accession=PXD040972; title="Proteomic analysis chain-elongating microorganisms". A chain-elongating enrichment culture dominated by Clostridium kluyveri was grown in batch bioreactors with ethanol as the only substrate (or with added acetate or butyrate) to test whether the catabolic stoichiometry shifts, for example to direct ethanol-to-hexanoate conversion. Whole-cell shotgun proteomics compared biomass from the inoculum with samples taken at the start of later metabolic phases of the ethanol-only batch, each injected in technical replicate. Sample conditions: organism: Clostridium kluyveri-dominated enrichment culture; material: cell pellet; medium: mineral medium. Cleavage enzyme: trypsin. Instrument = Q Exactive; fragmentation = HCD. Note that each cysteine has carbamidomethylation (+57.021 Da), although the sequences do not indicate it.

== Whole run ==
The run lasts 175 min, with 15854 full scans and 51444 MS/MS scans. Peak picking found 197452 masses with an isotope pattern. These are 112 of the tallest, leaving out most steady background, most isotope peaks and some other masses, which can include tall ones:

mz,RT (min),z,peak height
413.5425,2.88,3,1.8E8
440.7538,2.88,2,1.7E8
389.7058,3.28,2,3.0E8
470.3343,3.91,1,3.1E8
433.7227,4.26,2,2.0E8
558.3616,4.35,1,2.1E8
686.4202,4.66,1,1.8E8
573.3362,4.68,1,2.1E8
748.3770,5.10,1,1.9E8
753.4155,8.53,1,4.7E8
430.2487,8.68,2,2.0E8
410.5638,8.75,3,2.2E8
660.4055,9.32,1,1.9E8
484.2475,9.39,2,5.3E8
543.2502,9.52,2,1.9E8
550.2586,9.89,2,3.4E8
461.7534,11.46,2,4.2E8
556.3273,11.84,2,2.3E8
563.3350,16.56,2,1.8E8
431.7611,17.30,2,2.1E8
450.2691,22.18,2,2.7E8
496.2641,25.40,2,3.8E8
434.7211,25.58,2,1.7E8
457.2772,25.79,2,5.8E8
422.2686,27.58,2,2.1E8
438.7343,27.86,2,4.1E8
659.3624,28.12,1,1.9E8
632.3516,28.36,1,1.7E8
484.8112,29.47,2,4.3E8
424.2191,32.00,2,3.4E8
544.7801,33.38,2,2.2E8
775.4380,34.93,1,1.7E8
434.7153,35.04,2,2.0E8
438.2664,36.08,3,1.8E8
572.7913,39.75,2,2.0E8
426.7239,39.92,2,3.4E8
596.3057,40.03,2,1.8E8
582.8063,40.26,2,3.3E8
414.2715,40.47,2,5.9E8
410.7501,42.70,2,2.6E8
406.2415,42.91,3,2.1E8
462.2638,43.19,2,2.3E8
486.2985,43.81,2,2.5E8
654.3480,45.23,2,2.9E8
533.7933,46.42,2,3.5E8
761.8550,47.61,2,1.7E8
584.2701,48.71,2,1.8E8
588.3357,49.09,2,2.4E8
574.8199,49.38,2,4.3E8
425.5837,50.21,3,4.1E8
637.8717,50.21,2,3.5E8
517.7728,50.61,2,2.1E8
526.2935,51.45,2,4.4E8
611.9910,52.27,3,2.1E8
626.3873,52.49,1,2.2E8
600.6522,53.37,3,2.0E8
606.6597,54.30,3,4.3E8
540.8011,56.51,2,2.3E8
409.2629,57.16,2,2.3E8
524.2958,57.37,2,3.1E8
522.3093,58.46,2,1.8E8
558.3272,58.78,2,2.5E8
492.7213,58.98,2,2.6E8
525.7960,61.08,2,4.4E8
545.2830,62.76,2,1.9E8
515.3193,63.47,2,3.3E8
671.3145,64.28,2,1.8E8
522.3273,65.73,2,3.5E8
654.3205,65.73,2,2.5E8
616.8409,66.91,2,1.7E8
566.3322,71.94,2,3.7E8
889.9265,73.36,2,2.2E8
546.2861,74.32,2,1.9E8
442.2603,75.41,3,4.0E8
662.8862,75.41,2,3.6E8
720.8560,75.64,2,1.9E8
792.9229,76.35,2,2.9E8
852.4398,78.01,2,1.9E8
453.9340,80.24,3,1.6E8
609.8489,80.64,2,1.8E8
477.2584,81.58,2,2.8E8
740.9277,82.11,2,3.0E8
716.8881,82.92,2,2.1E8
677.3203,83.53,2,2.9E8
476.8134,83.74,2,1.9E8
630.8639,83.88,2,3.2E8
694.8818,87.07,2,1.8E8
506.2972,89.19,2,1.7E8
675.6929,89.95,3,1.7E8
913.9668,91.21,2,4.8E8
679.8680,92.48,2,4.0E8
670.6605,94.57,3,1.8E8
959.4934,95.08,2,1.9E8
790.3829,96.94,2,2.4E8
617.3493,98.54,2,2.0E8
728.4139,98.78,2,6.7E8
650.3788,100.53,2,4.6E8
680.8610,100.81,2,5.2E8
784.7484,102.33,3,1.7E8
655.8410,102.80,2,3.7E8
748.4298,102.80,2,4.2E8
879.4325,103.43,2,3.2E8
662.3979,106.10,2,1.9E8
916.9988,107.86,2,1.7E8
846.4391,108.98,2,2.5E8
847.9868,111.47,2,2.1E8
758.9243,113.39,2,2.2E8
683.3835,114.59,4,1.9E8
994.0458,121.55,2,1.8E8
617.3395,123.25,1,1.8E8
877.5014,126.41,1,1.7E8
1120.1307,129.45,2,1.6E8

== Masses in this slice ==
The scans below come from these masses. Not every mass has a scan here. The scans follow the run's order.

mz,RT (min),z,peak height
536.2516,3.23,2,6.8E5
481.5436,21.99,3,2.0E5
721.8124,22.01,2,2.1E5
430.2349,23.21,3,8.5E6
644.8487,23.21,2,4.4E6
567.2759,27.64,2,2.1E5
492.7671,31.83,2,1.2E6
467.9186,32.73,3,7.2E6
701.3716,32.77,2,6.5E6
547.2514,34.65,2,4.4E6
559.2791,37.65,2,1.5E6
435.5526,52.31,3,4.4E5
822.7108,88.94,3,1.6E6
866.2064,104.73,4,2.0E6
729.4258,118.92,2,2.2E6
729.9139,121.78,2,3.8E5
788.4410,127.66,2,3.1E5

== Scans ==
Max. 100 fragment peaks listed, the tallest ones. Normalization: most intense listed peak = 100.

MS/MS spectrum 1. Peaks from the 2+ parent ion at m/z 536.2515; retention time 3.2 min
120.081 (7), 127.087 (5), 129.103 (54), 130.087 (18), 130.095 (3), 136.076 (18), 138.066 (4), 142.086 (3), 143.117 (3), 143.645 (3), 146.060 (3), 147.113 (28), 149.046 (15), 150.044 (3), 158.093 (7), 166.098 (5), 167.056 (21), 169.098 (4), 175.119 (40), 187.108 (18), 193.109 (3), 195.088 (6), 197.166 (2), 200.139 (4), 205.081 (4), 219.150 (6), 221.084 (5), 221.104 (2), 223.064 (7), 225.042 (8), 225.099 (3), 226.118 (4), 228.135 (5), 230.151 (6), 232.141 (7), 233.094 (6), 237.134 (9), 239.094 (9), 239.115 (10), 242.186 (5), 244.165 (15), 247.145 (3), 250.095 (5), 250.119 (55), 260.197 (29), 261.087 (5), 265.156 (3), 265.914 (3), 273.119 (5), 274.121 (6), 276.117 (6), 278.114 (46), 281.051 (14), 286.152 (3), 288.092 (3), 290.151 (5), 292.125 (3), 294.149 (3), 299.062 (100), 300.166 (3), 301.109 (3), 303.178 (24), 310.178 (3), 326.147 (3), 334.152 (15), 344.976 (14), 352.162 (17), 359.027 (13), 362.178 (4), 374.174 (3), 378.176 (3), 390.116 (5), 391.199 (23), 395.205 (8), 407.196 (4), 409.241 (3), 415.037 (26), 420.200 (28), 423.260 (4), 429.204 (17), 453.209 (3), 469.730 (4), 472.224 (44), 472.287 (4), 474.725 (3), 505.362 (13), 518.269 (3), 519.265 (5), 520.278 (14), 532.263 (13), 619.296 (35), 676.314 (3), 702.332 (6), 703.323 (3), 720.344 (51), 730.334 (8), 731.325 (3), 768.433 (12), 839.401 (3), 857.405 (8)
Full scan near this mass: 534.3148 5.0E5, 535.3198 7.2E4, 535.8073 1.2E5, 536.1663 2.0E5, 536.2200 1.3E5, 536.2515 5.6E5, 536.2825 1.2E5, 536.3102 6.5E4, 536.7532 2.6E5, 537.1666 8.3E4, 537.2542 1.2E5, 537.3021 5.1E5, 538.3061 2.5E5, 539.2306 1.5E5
Annotated peaks: y1 at 175.119 | y2 at 232.141 | y3 at 395.205 | y4 at 532.263 | y5 at 619.296 | y6 at 720.344 | y7 at 857.405 | y7++ at 429.204 | b3 at 352.162 | b4 at 453.209 | y1-NH3 at 158.093 | y3-NH3 at 378.176 | y6-H2O at 702.332 | y6-NH3 at 703.323 | y7-H2O++ at 420.200 | y8-H2O++ at 469.730 | b3-H2O at 334.152 | a2 at 187.108 | int. HTS at 326.147 | imm Y at 136.076
Assignment: DVHTSHYGR
Reliability: 99%
Alternatives: none

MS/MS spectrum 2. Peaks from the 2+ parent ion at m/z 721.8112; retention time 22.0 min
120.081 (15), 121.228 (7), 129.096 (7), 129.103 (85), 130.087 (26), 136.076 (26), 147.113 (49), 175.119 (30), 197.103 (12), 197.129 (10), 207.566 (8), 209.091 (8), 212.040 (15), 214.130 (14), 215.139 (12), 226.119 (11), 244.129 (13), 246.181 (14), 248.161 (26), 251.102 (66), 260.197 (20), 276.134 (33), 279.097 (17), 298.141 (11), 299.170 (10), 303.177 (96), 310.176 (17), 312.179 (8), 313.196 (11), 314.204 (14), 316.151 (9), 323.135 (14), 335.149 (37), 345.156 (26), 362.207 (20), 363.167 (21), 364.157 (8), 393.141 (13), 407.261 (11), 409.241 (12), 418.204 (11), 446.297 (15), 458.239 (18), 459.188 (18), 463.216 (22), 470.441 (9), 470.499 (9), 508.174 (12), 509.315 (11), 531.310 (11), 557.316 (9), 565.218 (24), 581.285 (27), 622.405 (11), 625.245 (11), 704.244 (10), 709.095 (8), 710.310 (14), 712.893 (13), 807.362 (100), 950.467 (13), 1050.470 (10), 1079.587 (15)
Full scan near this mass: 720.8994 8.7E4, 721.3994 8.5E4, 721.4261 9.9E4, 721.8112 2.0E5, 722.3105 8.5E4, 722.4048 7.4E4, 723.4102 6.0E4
Annotated peaks: y1 at 175.119 | y2 at 303.177 | y3 at 418.204 | y5 at 710.310 | y6 at 807.362 | b2 at 279.097 | b3 at 393.141 | a2 at 251.102 | imm Y at 136.076
Assignment: DYNDKPYEDQR
Reliability: 99%
Alternatives: none

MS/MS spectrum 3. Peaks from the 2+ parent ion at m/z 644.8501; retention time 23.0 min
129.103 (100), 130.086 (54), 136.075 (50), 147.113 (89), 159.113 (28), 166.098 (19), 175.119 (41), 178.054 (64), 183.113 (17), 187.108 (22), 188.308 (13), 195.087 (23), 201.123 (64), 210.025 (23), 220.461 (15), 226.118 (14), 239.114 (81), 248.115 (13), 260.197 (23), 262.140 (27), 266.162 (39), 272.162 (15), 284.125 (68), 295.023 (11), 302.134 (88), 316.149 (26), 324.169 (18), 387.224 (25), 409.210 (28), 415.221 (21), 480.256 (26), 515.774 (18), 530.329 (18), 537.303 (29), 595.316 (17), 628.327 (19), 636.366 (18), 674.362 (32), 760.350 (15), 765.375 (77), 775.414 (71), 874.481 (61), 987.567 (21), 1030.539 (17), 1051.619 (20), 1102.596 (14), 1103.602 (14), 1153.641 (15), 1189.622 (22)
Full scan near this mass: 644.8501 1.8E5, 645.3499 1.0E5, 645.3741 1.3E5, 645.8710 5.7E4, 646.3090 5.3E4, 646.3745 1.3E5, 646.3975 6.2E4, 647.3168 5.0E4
Annotated peaks: y1 at 147.113 | y2 at 262.140 | y3 at 409.210 | y4 at 537.303 | y5 at 674.362 | y6 at 775.414 | y7 at 874.481 | y8 at 987.567 | y9 at 1102.596 | y10 at 1189.622 | y10++ at 595.316 | b2 at 187.108 | b3 at 302.134 | b4 at 415.221 | y1-H2O at 129.103 | y1-NH3 at 130.086 | b3-H2O at 284.125 | a2 at 159.113 | a4 at 387.224 | int. VT-H2O at 183.113 | int. VT at 201.123 | int. TH at 239.114 | int. HK at 266.162 | int. SDI at 316.149 | y9 M+1 at 1103.602
Assignment: VSDIVTHKFDK
Reliability: 99%
Alternatives: none

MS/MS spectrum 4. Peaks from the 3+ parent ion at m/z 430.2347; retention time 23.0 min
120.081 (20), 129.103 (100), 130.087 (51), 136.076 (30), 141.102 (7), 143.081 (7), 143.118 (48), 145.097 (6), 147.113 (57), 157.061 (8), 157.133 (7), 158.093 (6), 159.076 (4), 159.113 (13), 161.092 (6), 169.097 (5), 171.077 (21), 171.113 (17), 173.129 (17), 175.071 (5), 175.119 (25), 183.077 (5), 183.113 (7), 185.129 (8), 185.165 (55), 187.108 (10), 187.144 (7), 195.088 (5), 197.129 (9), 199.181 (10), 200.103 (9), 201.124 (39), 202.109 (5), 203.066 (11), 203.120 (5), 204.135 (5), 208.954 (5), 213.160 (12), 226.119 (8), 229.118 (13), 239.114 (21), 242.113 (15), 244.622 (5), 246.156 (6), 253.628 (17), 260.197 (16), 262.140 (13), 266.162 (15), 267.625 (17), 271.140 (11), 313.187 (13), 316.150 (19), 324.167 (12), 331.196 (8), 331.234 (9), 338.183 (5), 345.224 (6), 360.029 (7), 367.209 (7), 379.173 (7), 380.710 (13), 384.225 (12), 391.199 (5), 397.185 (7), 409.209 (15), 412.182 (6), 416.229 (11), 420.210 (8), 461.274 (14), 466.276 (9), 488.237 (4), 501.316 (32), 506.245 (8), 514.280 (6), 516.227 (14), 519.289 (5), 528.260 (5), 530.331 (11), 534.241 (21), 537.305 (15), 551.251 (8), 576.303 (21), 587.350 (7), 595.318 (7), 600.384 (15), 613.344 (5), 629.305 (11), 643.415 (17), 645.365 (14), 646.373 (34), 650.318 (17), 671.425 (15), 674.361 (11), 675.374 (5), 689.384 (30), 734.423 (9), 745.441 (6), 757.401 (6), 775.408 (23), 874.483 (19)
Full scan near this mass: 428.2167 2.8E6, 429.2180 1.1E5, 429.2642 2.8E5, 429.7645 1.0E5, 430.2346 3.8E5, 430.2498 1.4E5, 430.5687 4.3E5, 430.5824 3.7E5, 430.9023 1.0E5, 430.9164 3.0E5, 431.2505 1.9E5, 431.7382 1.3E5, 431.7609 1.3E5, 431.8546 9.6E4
The same neutral mass as scan 3, in a different charge state and at about the same time. Shared peaks include scan 3's y1, y2, y3, y4, y5, y6, y7 and y10++.
Annotated peaks: y1 at 147.113 | y2 at 262.140 | y3 at 409.209 | y4 at 537.305 | y5 at 674.361 | y6 at 775.408 | y7 at 874.483 | y10++ at 595.318 | b2 at 187.108 | b5 at 514.280 | y1-H2O at 129.103 | y1-NH3 at 130.087 | y3-H2O at 391.199 | y4-H2O at 519.289 | y6-H2O at 757.401 | b2-H2O at 169.097 | a2 at 159.113 | imm F at 120.081
Assignment: VSDIVTHKFDK
Reliability: 99%
Alternatives: none
Another precursor seems to contribute: HTASHILAQAIK (3+), giving b2 at 239.114 | y2 at 260.197 | y3 at 331.234 | b4 at 397.185 | y5 at 530.331 | b5 at 534.241 | y6 at 643.415

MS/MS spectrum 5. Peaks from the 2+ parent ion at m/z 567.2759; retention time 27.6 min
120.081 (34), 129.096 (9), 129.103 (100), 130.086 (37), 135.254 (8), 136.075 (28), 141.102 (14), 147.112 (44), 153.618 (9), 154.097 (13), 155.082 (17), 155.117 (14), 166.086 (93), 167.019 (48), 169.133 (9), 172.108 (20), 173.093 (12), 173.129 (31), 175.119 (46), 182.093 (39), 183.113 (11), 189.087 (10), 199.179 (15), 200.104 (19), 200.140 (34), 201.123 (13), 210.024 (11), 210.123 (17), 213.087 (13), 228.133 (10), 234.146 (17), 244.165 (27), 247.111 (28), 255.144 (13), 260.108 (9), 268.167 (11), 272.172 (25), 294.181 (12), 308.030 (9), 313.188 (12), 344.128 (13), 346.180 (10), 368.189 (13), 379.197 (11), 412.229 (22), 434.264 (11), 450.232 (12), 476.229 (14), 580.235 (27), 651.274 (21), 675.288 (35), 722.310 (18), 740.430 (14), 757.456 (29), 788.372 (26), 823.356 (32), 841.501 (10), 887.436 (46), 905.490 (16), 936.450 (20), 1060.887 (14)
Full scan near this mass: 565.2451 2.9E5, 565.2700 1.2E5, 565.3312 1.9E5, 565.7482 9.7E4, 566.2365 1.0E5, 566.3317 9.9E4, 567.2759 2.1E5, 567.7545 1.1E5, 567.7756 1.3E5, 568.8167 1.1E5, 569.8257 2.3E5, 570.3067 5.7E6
Annotated peaks: y1 at 175.119 | y2 at 272.172 | y5 at 675.288 | y6 at 788.372 | y7 at 887.436 | b2 at 247.111 | b3 at 346.180 | y2-NH3 at 255.144 | b2-CH4SO at 183.113
Assignment: VM[+15.9949]VICENPR
Reliability: 98%
Alternatives: none

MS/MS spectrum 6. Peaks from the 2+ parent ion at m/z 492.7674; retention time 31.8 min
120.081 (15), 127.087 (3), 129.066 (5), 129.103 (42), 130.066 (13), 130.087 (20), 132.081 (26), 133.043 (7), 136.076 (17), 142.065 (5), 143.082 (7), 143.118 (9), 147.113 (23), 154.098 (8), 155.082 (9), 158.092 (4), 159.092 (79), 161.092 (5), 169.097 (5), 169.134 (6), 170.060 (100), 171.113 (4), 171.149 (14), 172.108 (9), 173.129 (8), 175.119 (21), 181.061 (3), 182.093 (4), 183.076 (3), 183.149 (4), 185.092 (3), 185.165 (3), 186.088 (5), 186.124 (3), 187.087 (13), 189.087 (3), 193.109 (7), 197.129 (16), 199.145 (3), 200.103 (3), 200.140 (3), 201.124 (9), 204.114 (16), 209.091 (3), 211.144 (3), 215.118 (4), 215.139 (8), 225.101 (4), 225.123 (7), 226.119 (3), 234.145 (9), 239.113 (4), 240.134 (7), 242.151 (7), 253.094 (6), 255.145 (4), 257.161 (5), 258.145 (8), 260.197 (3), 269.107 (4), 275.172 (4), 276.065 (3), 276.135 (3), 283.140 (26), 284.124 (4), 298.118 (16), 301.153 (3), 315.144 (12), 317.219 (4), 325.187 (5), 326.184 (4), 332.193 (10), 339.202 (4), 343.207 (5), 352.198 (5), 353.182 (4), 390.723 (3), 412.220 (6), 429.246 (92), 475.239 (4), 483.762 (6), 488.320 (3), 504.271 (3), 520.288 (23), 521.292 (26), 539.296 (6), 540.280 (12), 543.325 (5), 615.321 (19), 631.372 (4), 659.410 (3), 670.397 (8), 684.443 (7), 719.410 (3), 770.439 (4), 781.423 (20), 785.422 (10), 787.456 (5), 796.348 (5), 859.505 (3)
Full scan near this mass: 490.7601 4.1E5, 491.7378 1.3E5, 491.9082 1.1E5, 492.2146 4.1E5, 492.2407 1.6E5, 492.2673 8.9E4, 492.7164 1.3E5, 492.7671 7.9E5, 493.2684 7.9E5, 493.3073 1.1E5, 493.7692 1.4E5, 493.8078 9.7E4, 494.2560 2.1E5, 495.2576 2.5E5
Annotated peaks: y1 at 147.113 | y2 at 275.172 | y3 at 332.193 | y4 at 429.246 | b2 at 315.144 | y1-H2O at 129.103 | y1-NH3 at 130.087 | y2-H2O at 257.161 | y2-NH3 at 258.145 | y4-NH3 at 412.220 | y5-NH3 at 540.280 | y7-NH3 at 781.423 | b2-NH3 at 298.118 | precursor-H2O++ at 483.762 | int. QPG at 283.140 | int. IQP at 339.202 | imm W at 159.092
Assignment: WQIQPGQK
Reliability: 99%
Alternatives: none

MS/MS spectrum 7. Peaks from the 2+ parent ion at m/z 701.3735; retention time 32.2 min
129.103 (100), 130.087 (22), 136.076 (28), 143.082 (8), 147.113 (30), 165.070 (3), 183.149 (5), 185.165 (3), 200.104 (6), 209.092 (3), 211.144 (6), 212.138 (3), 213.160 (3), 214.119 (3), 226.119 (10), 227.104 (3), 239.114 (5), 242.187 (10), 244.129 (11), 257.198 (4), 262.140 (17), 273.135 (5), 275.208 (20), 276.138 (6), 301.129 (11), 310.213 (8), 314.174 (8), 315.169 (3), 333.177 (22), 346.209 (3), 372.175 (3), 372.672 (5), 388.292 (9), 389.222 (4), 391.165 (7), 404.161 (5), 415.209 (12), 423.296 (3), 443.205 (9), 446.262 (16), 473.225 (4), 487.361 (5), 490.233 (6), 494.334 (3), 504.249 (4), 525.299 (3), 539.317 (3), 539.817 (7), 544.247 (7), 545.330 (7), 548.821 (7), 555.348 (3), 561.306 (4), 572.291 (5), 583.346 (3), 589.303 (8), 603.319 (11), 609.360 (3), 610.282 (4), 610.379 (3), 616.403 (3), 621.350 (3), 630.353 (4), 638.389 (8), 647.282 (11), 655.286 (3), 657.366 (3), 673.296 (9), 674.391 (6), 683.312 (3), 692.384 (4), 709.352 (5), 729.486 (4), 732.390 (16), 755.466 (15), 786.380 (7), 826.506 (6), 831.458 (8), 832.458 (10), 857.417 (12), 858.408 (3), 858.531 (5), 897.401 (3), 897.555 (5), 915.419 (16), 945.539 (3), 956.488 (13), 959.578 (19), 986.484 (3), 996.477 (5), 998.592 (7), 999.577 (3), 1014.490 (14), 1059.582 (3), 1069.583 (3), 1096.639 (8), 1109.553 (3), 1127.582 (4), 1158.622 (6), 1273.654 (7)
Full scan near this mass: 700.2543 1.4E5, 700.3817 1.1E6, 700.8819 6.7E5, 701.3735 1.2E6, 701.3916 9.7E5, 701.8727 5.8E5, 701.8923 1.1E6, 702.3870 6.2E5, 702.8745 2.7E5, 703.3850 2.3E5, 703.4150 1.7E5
Annotated peaks: y1 at 147.113 | y2 at 262.140 | y3 at 333.177 | y4 at 446.262 | y5 at 545.330 | y7 at 755.466 | y8 at 826.506 | y10 at 998.592 | y11 at 1158.622 | y12 at 1273.654 | b2 at 244.129 | b3 at 404.161 | b6 at 647.282 | b7++ at 372.672 | b8 at 857.417 | b9 at 956.488 | y1-H2O at 129.103 | y1-NH3 at 130.087 | y3-H2O at 315.169 | b2-H2O at 226.119 | b2-NH3 at 227.104 | int. PIV at 310.213 | int. PIVI at 423.296 | int. PIVIA at 494.334 | int. PIVIAD at 609.360
Assignment: KDCTAAPIVIADK
Reliability: 99%
Alternatives: none

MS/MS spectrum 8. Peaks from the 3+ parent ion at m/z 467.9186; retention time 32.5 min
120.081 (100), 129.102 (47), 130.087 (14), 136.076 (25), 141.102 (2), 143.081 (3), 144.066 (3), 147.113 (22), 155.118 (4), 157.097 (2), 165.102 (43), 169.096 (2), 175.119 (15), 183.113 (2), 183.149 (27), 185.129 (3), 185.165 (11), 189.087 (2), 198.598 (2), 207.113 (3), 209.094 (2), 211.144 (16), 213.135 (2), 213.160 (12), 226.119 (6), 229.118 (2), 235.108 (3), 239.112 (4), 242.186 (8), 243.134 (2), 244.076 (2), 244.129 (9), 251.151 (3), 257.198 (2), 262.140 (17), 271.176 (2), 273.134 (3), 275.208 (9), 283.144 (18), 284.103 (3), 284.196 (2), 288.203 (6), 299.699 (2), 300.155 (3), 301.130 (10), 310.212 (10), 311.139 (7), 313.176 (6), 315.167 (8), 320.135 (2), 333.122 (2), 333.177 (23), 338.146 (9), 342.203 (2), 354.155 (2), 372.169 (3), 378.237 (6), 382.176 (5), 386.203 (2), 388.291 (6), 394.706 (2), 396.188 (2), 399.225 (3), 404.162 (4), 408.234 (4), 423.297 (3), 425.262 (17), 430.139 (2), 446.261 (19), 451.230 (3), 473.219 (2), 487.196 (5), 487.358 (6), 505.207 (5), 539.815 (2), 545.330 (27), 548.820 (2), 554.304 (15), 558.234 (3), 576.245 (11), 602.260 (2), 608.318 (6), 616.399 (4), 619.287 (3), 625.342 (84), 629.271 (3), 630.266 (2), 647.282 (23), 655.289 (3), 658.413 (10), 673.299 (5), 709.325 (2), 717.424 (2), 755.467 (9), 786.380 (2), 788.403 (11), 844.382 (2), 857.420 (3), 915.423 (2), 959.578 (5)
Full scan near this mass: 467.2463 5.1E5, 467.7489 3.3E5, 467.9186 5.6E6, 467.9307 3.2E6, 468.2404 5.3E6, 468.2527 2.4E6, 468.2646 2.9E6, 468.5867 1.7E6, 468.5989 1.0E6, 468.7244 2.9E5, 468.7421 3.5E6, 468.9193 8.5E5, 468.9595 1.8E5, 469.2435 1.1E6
Same neutral mass as scan 7, at another charge and at about the same time. Shared peaks include scan 7's b6, b8, y1, y2, y3, y4, y5 and y7.
Annotated peaks: y1 at 147.113 | y2 at 262.140 | y3 at 333.177 | y4 at 446.261 | y5 at 545.330 | y6 at 658.413 | y7 at 755.467 | y7++ at 378.237 | b2 at 244.129 | b3 at 404.162 | b4 at 505.207 | b5 at 576.245 | b6 at 647.282 | b8 at 857.420 | y1-H2O at 129.102 | y1-NH3 at 130.087 | y3-H2O at 315.167 | b2-H2O at 226.119 | b4-H2O at 487.196 | b5-H2O at 558.234 | b6-H2O at 629.271 | a6 at 619.287 | int. VIA at 284.196 | int. IAD at 300.155 | int. PIV at 310.212 | int. CTA at 333.122 | int. VIAD at 399.225 | int. PIVI at 423.297
Assignment: KDCTAAPIVIADK
Reliability: 99%
Alternatives: none

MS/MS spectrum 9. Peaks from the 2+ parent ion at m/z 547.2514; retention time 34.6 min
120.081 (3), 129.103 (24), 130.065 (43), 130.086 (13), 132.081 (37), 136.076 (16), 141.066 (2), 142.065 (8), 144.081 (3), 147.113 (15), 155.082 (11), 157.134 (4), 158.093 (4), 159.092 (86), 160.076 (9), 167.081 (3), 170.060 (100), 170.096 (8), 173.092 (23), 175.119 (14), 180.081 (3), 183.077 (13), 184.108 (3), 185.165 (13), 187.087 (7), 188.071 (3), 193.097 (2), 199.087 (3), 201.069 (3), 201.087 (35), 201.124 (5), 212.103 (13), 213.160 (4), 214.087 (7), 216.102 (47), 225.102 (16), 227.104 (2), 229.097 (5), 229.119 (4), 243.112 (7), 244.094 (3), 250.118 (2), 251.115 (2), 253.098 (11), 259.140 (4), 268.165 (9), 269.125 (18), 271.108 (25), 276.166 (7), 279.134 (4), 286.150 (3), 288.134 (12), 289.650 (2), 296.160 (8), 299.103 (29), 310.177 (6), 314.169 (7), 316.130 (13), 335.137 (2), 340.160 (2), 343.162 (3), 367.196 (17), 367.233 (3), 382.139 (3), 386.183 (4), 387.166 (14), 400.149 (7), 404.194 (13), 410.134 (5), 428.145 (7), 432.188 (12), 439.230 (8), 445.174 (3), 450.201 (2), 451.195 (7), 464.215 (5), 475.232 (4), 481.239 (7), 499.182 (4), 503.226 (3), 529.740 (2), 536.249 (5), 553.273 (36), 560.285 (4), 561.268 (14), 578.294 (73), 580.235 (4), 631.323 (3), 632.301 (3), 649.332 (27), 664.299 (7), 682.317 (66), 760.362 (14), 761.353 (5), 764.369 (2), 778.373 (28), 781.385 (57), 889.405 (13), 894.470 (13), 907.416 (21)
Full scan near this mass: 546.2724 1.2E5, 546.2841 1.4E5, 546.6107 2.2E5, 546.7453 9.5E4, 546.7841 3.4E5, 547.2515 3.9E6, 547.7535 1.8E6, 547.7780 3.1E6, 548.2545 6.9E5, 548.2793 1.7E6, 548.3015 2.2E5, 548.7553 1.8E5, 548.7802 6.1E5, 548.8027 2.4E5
Annotated peaks: y1 at 147.113 | y2 at 310.177 | y3 at 367.196 | y4 at 481.239 | y5 at 578.294 | y5++ at 289.650 | y6 at 649.332 | y7 at 778.373 | y8 at 907.416 | b2 at 316.130 | b3 at 445.174 | y1-H2O at 129.103 | y1-NH3 at 130.086 | y4-NH3 at 464.215 | y5-NH3 at 561.268 | y6-NH3 at 632.301 | y7-H2O at 760.362 | y7-NH3 at 761.353 | y8-H2O at 889.405 | a2 at 288.134 | int. PNG at 269.125 | int. NGY at 335.137 | int. APNG at 340.160 | int. PNGY at 432.188 | imm Y at 136.076 | imm W at 159.092
Assignment: WEEAPNGYK
Reliability: 99%
Alternatives: none

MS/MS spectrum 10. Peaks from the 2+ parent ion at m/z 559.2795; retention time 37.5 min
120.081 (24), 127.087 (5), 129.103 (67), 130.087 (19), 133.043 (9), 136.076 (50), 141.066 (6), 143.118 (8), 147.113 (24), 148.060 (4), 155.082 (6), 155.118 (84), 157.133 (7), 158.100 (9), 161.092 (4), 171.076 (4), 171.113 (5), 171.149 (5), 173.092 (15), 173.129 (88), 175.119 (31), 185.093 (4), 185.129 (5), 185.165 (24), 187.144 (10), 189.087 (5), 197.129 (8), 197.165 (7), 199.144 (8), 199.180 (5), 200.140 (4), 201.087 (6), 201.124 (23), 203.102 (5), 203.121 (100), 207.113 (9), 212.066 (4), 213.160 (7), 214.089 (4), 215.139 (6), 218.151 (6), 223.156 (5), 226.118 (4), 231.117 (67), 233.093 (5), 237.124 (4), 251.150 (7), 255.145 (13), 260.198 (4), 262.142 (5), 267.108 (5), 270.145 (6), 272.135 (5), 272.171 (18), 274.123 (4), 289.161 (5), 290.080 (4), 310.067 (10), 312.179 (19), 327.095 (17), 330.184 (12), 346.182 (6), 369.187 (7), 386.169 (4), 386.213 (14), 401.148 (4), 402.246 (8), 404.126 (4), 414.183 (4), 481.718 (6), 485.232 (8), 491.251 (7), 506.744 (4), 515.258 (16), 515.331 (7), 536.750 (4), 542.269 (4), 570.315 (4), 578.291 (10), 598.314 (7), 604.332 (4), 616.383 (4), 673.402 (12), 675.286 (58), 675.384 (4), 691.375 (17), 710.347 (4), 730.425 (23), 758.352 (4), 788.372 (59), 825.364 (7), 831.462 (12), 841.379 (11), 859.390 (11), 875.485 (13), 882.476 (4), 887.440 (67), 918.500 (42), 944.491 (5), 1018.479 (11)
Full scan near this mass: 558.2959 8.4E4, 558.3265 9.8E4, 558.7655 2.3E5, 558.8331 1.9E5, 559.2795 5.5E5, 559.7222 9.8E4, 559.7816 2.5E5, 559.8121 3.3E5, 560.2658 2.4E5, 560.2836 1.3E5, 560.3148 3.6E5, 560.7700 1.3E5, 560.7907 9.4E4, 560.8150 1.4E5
Compared with scan 5, this peptide measures about 15.99 Da lighter. Recurring here: scan 5's y1, y2, y5, y6 and y7. Shifted by that mass: that scan's b2 to 231.117, b3 to 330.184.
Annotated peaks: y1 at 175.119 | y2 at 272.171 | y3 at 386.213 | y4 at 515.258 | y5 at 675.286 | y6 at 788.372 | y7 at 887.440 | y8 at 1018.479 | b2 at 231.117 | b3 at 330.184 | y2-NH3 at 255.145 | y3-NH3 at 369.187 | a2 at 203.121 | int. CEN at 404.126 | imm C(cam) at 133.043
Assignment: VMVICENPR
Reliability: 99%
Alternatives: none

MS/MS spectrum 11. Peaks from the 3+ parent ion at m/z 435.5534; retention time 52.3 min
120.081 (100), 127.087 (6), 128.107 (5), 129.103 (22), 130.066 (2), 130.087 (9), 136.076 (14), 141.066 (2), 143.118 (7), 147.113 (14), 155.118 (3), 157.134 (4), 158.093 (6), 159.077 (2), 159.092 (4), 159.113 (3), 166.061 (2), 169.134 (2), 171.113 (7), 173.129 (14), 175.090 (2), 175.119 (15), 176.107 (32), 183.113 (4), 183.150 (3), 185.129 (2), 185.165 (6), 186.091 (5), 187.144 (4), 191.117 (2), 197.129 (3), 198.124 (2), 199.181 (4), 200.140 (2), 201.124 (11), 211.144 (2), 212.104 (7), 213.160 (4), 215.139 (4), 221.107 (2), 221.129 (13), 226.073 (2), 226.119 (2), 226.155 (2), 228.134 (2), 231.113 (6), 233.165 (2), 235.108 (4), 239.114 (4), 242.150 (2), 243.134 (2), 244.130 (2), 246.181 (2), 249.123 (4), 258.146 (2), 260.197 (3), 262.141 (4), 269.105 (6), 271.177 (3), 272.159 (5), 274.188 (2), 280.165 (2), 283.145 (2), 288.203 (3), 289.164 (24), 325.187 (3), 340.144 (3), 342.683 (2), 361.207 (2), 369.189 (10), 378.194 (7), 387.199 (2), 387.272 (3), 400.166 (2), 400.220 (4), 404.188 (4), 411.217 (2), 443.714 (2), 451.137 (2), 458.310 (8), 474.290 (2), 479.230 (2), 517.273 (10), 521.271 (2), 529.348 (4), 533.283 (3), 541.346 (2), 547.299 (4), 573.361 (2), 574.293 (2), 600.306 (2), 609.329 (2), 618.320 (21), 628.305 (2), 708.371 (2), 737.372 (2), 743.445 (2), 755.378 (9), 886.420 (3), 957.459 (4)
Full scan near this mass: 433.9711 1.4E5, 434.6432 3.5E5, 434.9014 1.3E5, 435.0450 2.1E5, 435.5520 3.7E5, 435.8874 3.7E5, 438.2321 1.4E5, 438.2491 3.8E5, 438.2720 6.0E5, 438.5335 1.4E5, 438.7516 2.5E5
Annotated peaks: y1 at 175.119 | y3 at 289.164 | y4 at 404.188 | y5 at 517.273 | y6 at 618.320 | y7 at 755.378 | y7++ at 378.194 | y8 at 886.420 | y8++ at 443.714 | y9 at 957.459 | y9++ at 479.230 | b2 at 249.123 | y1-NH3 at 158.093 | y6-H2O at 600.306 | y7-H2O at 737.372 | y7-H2O++ at 369.189 | b2-H2O at 231.113 | a2 at 221.129 | int. VA-CO at 143.118 | int. VA at 171.113 | int. TV-CO at 173.129 | int. TV-H2O at 183.113 | int. TL-CO at 187.144 | int. TL-H2O at 197.129 | int. TV at 201.124 | int. TL at 215.139 | int. HT at 239.114 | int. MH at 269.105 | int. TVA at 272.159 | int. AMH at 340.144 | imm F at 120.081
Assignment: FTVAMHTLDGGR
Reliability: 99%
Alternatives: none

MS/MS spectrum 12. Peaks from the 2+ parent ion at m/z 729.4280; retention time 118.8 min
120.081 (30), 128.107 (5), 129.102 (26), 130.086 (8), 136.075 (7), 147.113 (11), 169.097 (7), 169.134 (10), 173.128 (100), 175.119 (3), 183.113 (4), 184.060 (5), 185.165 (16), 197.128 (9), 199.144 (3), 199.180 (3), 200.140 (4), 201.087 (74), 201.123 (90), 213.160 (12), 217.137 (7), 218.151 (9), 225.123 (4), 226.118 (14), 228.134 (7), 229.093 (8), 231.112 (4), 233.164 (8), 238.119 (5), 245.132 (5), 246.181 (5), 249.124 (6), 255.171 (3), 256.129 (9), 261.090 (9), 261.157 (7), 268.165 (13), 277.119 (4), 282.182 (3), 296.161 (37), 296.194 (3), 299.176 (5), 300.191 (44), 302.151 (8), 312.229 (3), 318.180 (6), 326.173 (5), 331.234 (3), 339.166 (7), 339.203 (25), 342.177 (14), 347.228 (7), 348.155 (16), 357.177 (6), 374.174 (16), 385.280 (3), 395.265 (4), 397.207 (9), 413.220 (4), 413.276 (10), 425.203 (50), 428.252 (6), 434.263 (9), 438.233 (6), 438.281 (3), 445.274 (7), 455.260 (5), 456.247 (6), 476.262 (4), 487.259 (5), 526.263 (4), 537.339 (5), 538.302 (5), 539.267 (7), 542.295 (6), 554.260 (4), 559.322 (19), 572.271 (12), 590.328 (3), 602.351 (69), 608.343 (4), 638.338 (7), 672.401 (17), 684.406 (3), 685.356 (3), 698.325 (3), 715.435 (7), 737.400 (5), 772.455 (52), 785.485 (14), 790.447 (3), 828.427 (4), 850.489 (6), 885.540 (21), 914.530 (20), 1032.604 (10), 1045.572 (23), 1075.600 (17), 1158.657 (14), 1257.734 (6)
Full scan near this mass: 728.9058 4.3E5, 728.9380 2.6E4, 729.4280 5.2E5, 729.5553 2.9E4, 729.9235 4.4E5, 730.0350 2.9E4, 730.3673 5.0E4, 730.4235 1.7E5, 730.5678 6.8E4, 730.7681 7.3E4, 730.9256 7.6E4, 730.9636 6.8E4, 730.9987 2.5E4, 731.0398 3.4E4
Annotated peaks: y1 at 147.113 | y2 at 218.151 | y3 at 331.234 | y4 at 445.274 | y5 at 559.322 | y6 at 672.401 | y7 at 785.485 | y8 at 914.530 | y9 at 1045.572 | y10 at 1158.657 | y11 at 1257.734 | b2 at 201.123 | b3 at 300.191 | b4 at 413.276 | y1-H2O at 129.102 | y1-NH3 at 130.086 | y2-H2O at 200.140 | y4-NH3 at 428.252 | y5-NH3 at 542.295 | b2-H2O at 183.113 | b3-H2O at 282.182 | b4-H2O at 395.265 | a2 at 173.128 | a4 at 385.280 | int. VVL at 312.229 | int. INN at 342.177 | int. LME at 374.174 | int. LINN at 455.260 | int. LMEL at 487.259
Assignment: TVVLMELINNIAK
Reliability: 90%
Alternatives: none
Another precursor seems to contribute: QVGVPQLVVFMNK (2+), giving b2 at 228.134 | y2 at 261.157 | y4 at 539.267 | y5 at 638.338 | y6 at 737.400 | y7 at 850.489 | y9 at 1075.600

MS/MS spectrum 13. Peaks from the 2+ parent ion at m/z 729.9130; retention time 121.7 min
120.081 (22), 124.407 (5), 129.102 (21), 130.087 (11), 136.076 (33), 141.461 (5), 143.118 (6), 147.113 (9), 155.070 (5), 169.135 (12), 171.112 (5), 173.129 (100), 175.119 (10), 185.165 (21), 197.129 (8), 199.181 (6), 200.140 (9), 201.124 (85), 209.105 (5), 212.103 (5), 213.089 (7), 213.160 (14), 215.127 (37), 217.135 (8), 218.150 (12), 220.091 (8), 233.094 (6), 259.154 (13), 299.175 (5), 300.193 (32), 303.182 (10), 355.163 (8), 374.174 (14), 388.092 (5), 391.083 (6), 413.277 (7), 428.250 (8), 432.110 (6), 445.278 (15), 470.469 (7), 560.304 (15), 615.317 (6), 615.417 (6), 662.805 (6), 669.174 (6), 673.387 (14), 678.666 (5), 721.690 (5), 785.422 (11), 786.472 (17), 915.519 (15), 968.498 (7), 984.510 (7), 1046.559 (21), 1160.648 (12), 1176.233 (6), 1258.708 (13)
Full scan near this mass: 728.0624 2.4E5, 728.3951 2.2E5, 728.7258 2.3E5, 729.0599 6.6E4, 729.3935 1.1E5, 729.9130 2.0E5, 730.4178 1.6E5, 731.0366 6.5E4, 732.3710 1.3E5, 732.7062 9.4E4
Compared with scan 12, this peptide measures about 0.97 Da heavier. Shared peaks include that scan's b2, b3, b4, y1, y2 and y4. Moved by the same mass: that scan's y5 to 560.304, y6 to 673.387, y7 to 786.472, y8 to 915.519, y9 to 1046.559.
Annotated peaks: y1 at 147.113 | y2 at 218.150 | y4 at 445.278 | y5 at 560.304 | y6 at 673.387 | y7 at 786.472 | y8 at 915.519 | y9 at 1046.559 | y11 at 1258.708 | b2 at 201.124 | b3 at 300.193 | b4 at 413.277 | y1-H2O at 129.102 | y1-NH3 at 130.087 | y2-H2O at 200.140 | y4-NH3 at 428.250 | a2 at 173.129 | int. VL-CO at 185.165 | int. VL at 213.160 | int. LME at 374.174
Assignment: TVVLMELIN[+0.9840]NIAK
Reliability: 98%
Alternatives: none

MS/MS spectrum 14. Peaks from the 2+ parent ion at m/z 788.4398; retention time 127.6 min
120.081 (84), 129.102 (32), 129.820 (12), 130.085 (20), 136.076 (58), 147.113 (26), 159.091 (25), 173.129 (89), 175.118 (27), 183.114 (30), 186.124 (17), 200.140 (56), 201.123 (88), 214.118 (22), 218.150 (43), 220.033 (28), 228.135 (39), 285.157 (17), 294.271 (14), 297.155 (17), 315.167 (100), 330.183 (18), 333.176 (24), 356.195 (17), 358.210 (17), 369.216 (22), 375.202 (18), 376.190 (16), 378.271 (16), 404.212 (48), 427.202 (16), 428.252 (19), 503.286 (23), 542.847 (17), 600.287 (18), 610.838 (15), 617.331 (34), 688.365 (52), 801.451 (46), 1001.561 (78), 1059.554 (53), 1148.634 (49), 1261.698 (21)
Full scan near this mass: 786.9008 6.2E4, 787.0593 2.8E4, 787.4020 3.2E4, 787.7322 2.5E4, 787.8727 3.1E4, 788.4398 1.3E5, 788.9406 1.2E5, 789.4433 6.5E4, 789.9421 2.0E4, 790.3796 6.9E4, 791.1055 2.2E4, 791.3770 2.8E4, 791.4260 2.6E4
Annotated peaks: y1 at 147.113 | y2 at 218.150 | y3 at 333.176 | y4 at 404.212 | y5 at 503.286 | y6 at 617.331 | y7 at 688.365 | y8 at 801.451 | y10 at 1001.561 | y11 at 1148.634 | y12 at 1261.698 | b2 at 201.123 | b3 at 315.167 | b4 at 428.252 | y1-H2O at 129.102 | y1-NH3 at 130.085 | y2-H2O at 200.140 | y6-NH3 at 600.287 | b2-H2O at 183.114 | b3-H2O at 297.155 | a2 at 173.129 | int. NV-CO at 186.124 | int. NV at 214.118 | int. LN at 228.135 | int. ANV at 285.157 | int. ANVA at 356.195 | int. NLF at 375.202 | imm F at 120.081
Assignment: SLNLFSLLANVADAK
Reliability: 99%
Alternatives: none

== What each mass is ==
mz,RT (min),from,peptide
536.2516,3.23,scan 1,DVHTSHYGR
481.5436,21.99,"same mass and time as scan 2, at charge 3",DYNDKPYEDQR
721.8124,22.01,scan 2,DYNDKPYEDQR
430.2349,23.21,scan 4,VSDIVTHKFDK
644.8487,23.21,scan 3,VSDIVTHKFDK
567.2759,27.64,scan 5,VM[+15.9949]VICENPR
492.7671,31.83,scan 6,WQIQPGQK
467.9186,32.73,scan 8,KDCTAAPIVIADK
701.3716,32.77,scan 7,KDCTAAPIVIADK
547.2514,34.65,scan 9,WEEAPNGYK
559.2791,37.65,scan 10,VMVICENPR
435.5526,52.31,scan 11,FTVAMHTLDGGR
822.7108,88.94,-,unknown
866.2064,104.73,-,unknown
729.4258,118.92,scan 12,TVVLMELINNIAK
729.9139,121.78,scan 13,TVVLMELIN[+0.9840]NIAK
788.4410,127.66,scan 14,SLNLFSLLANVADAK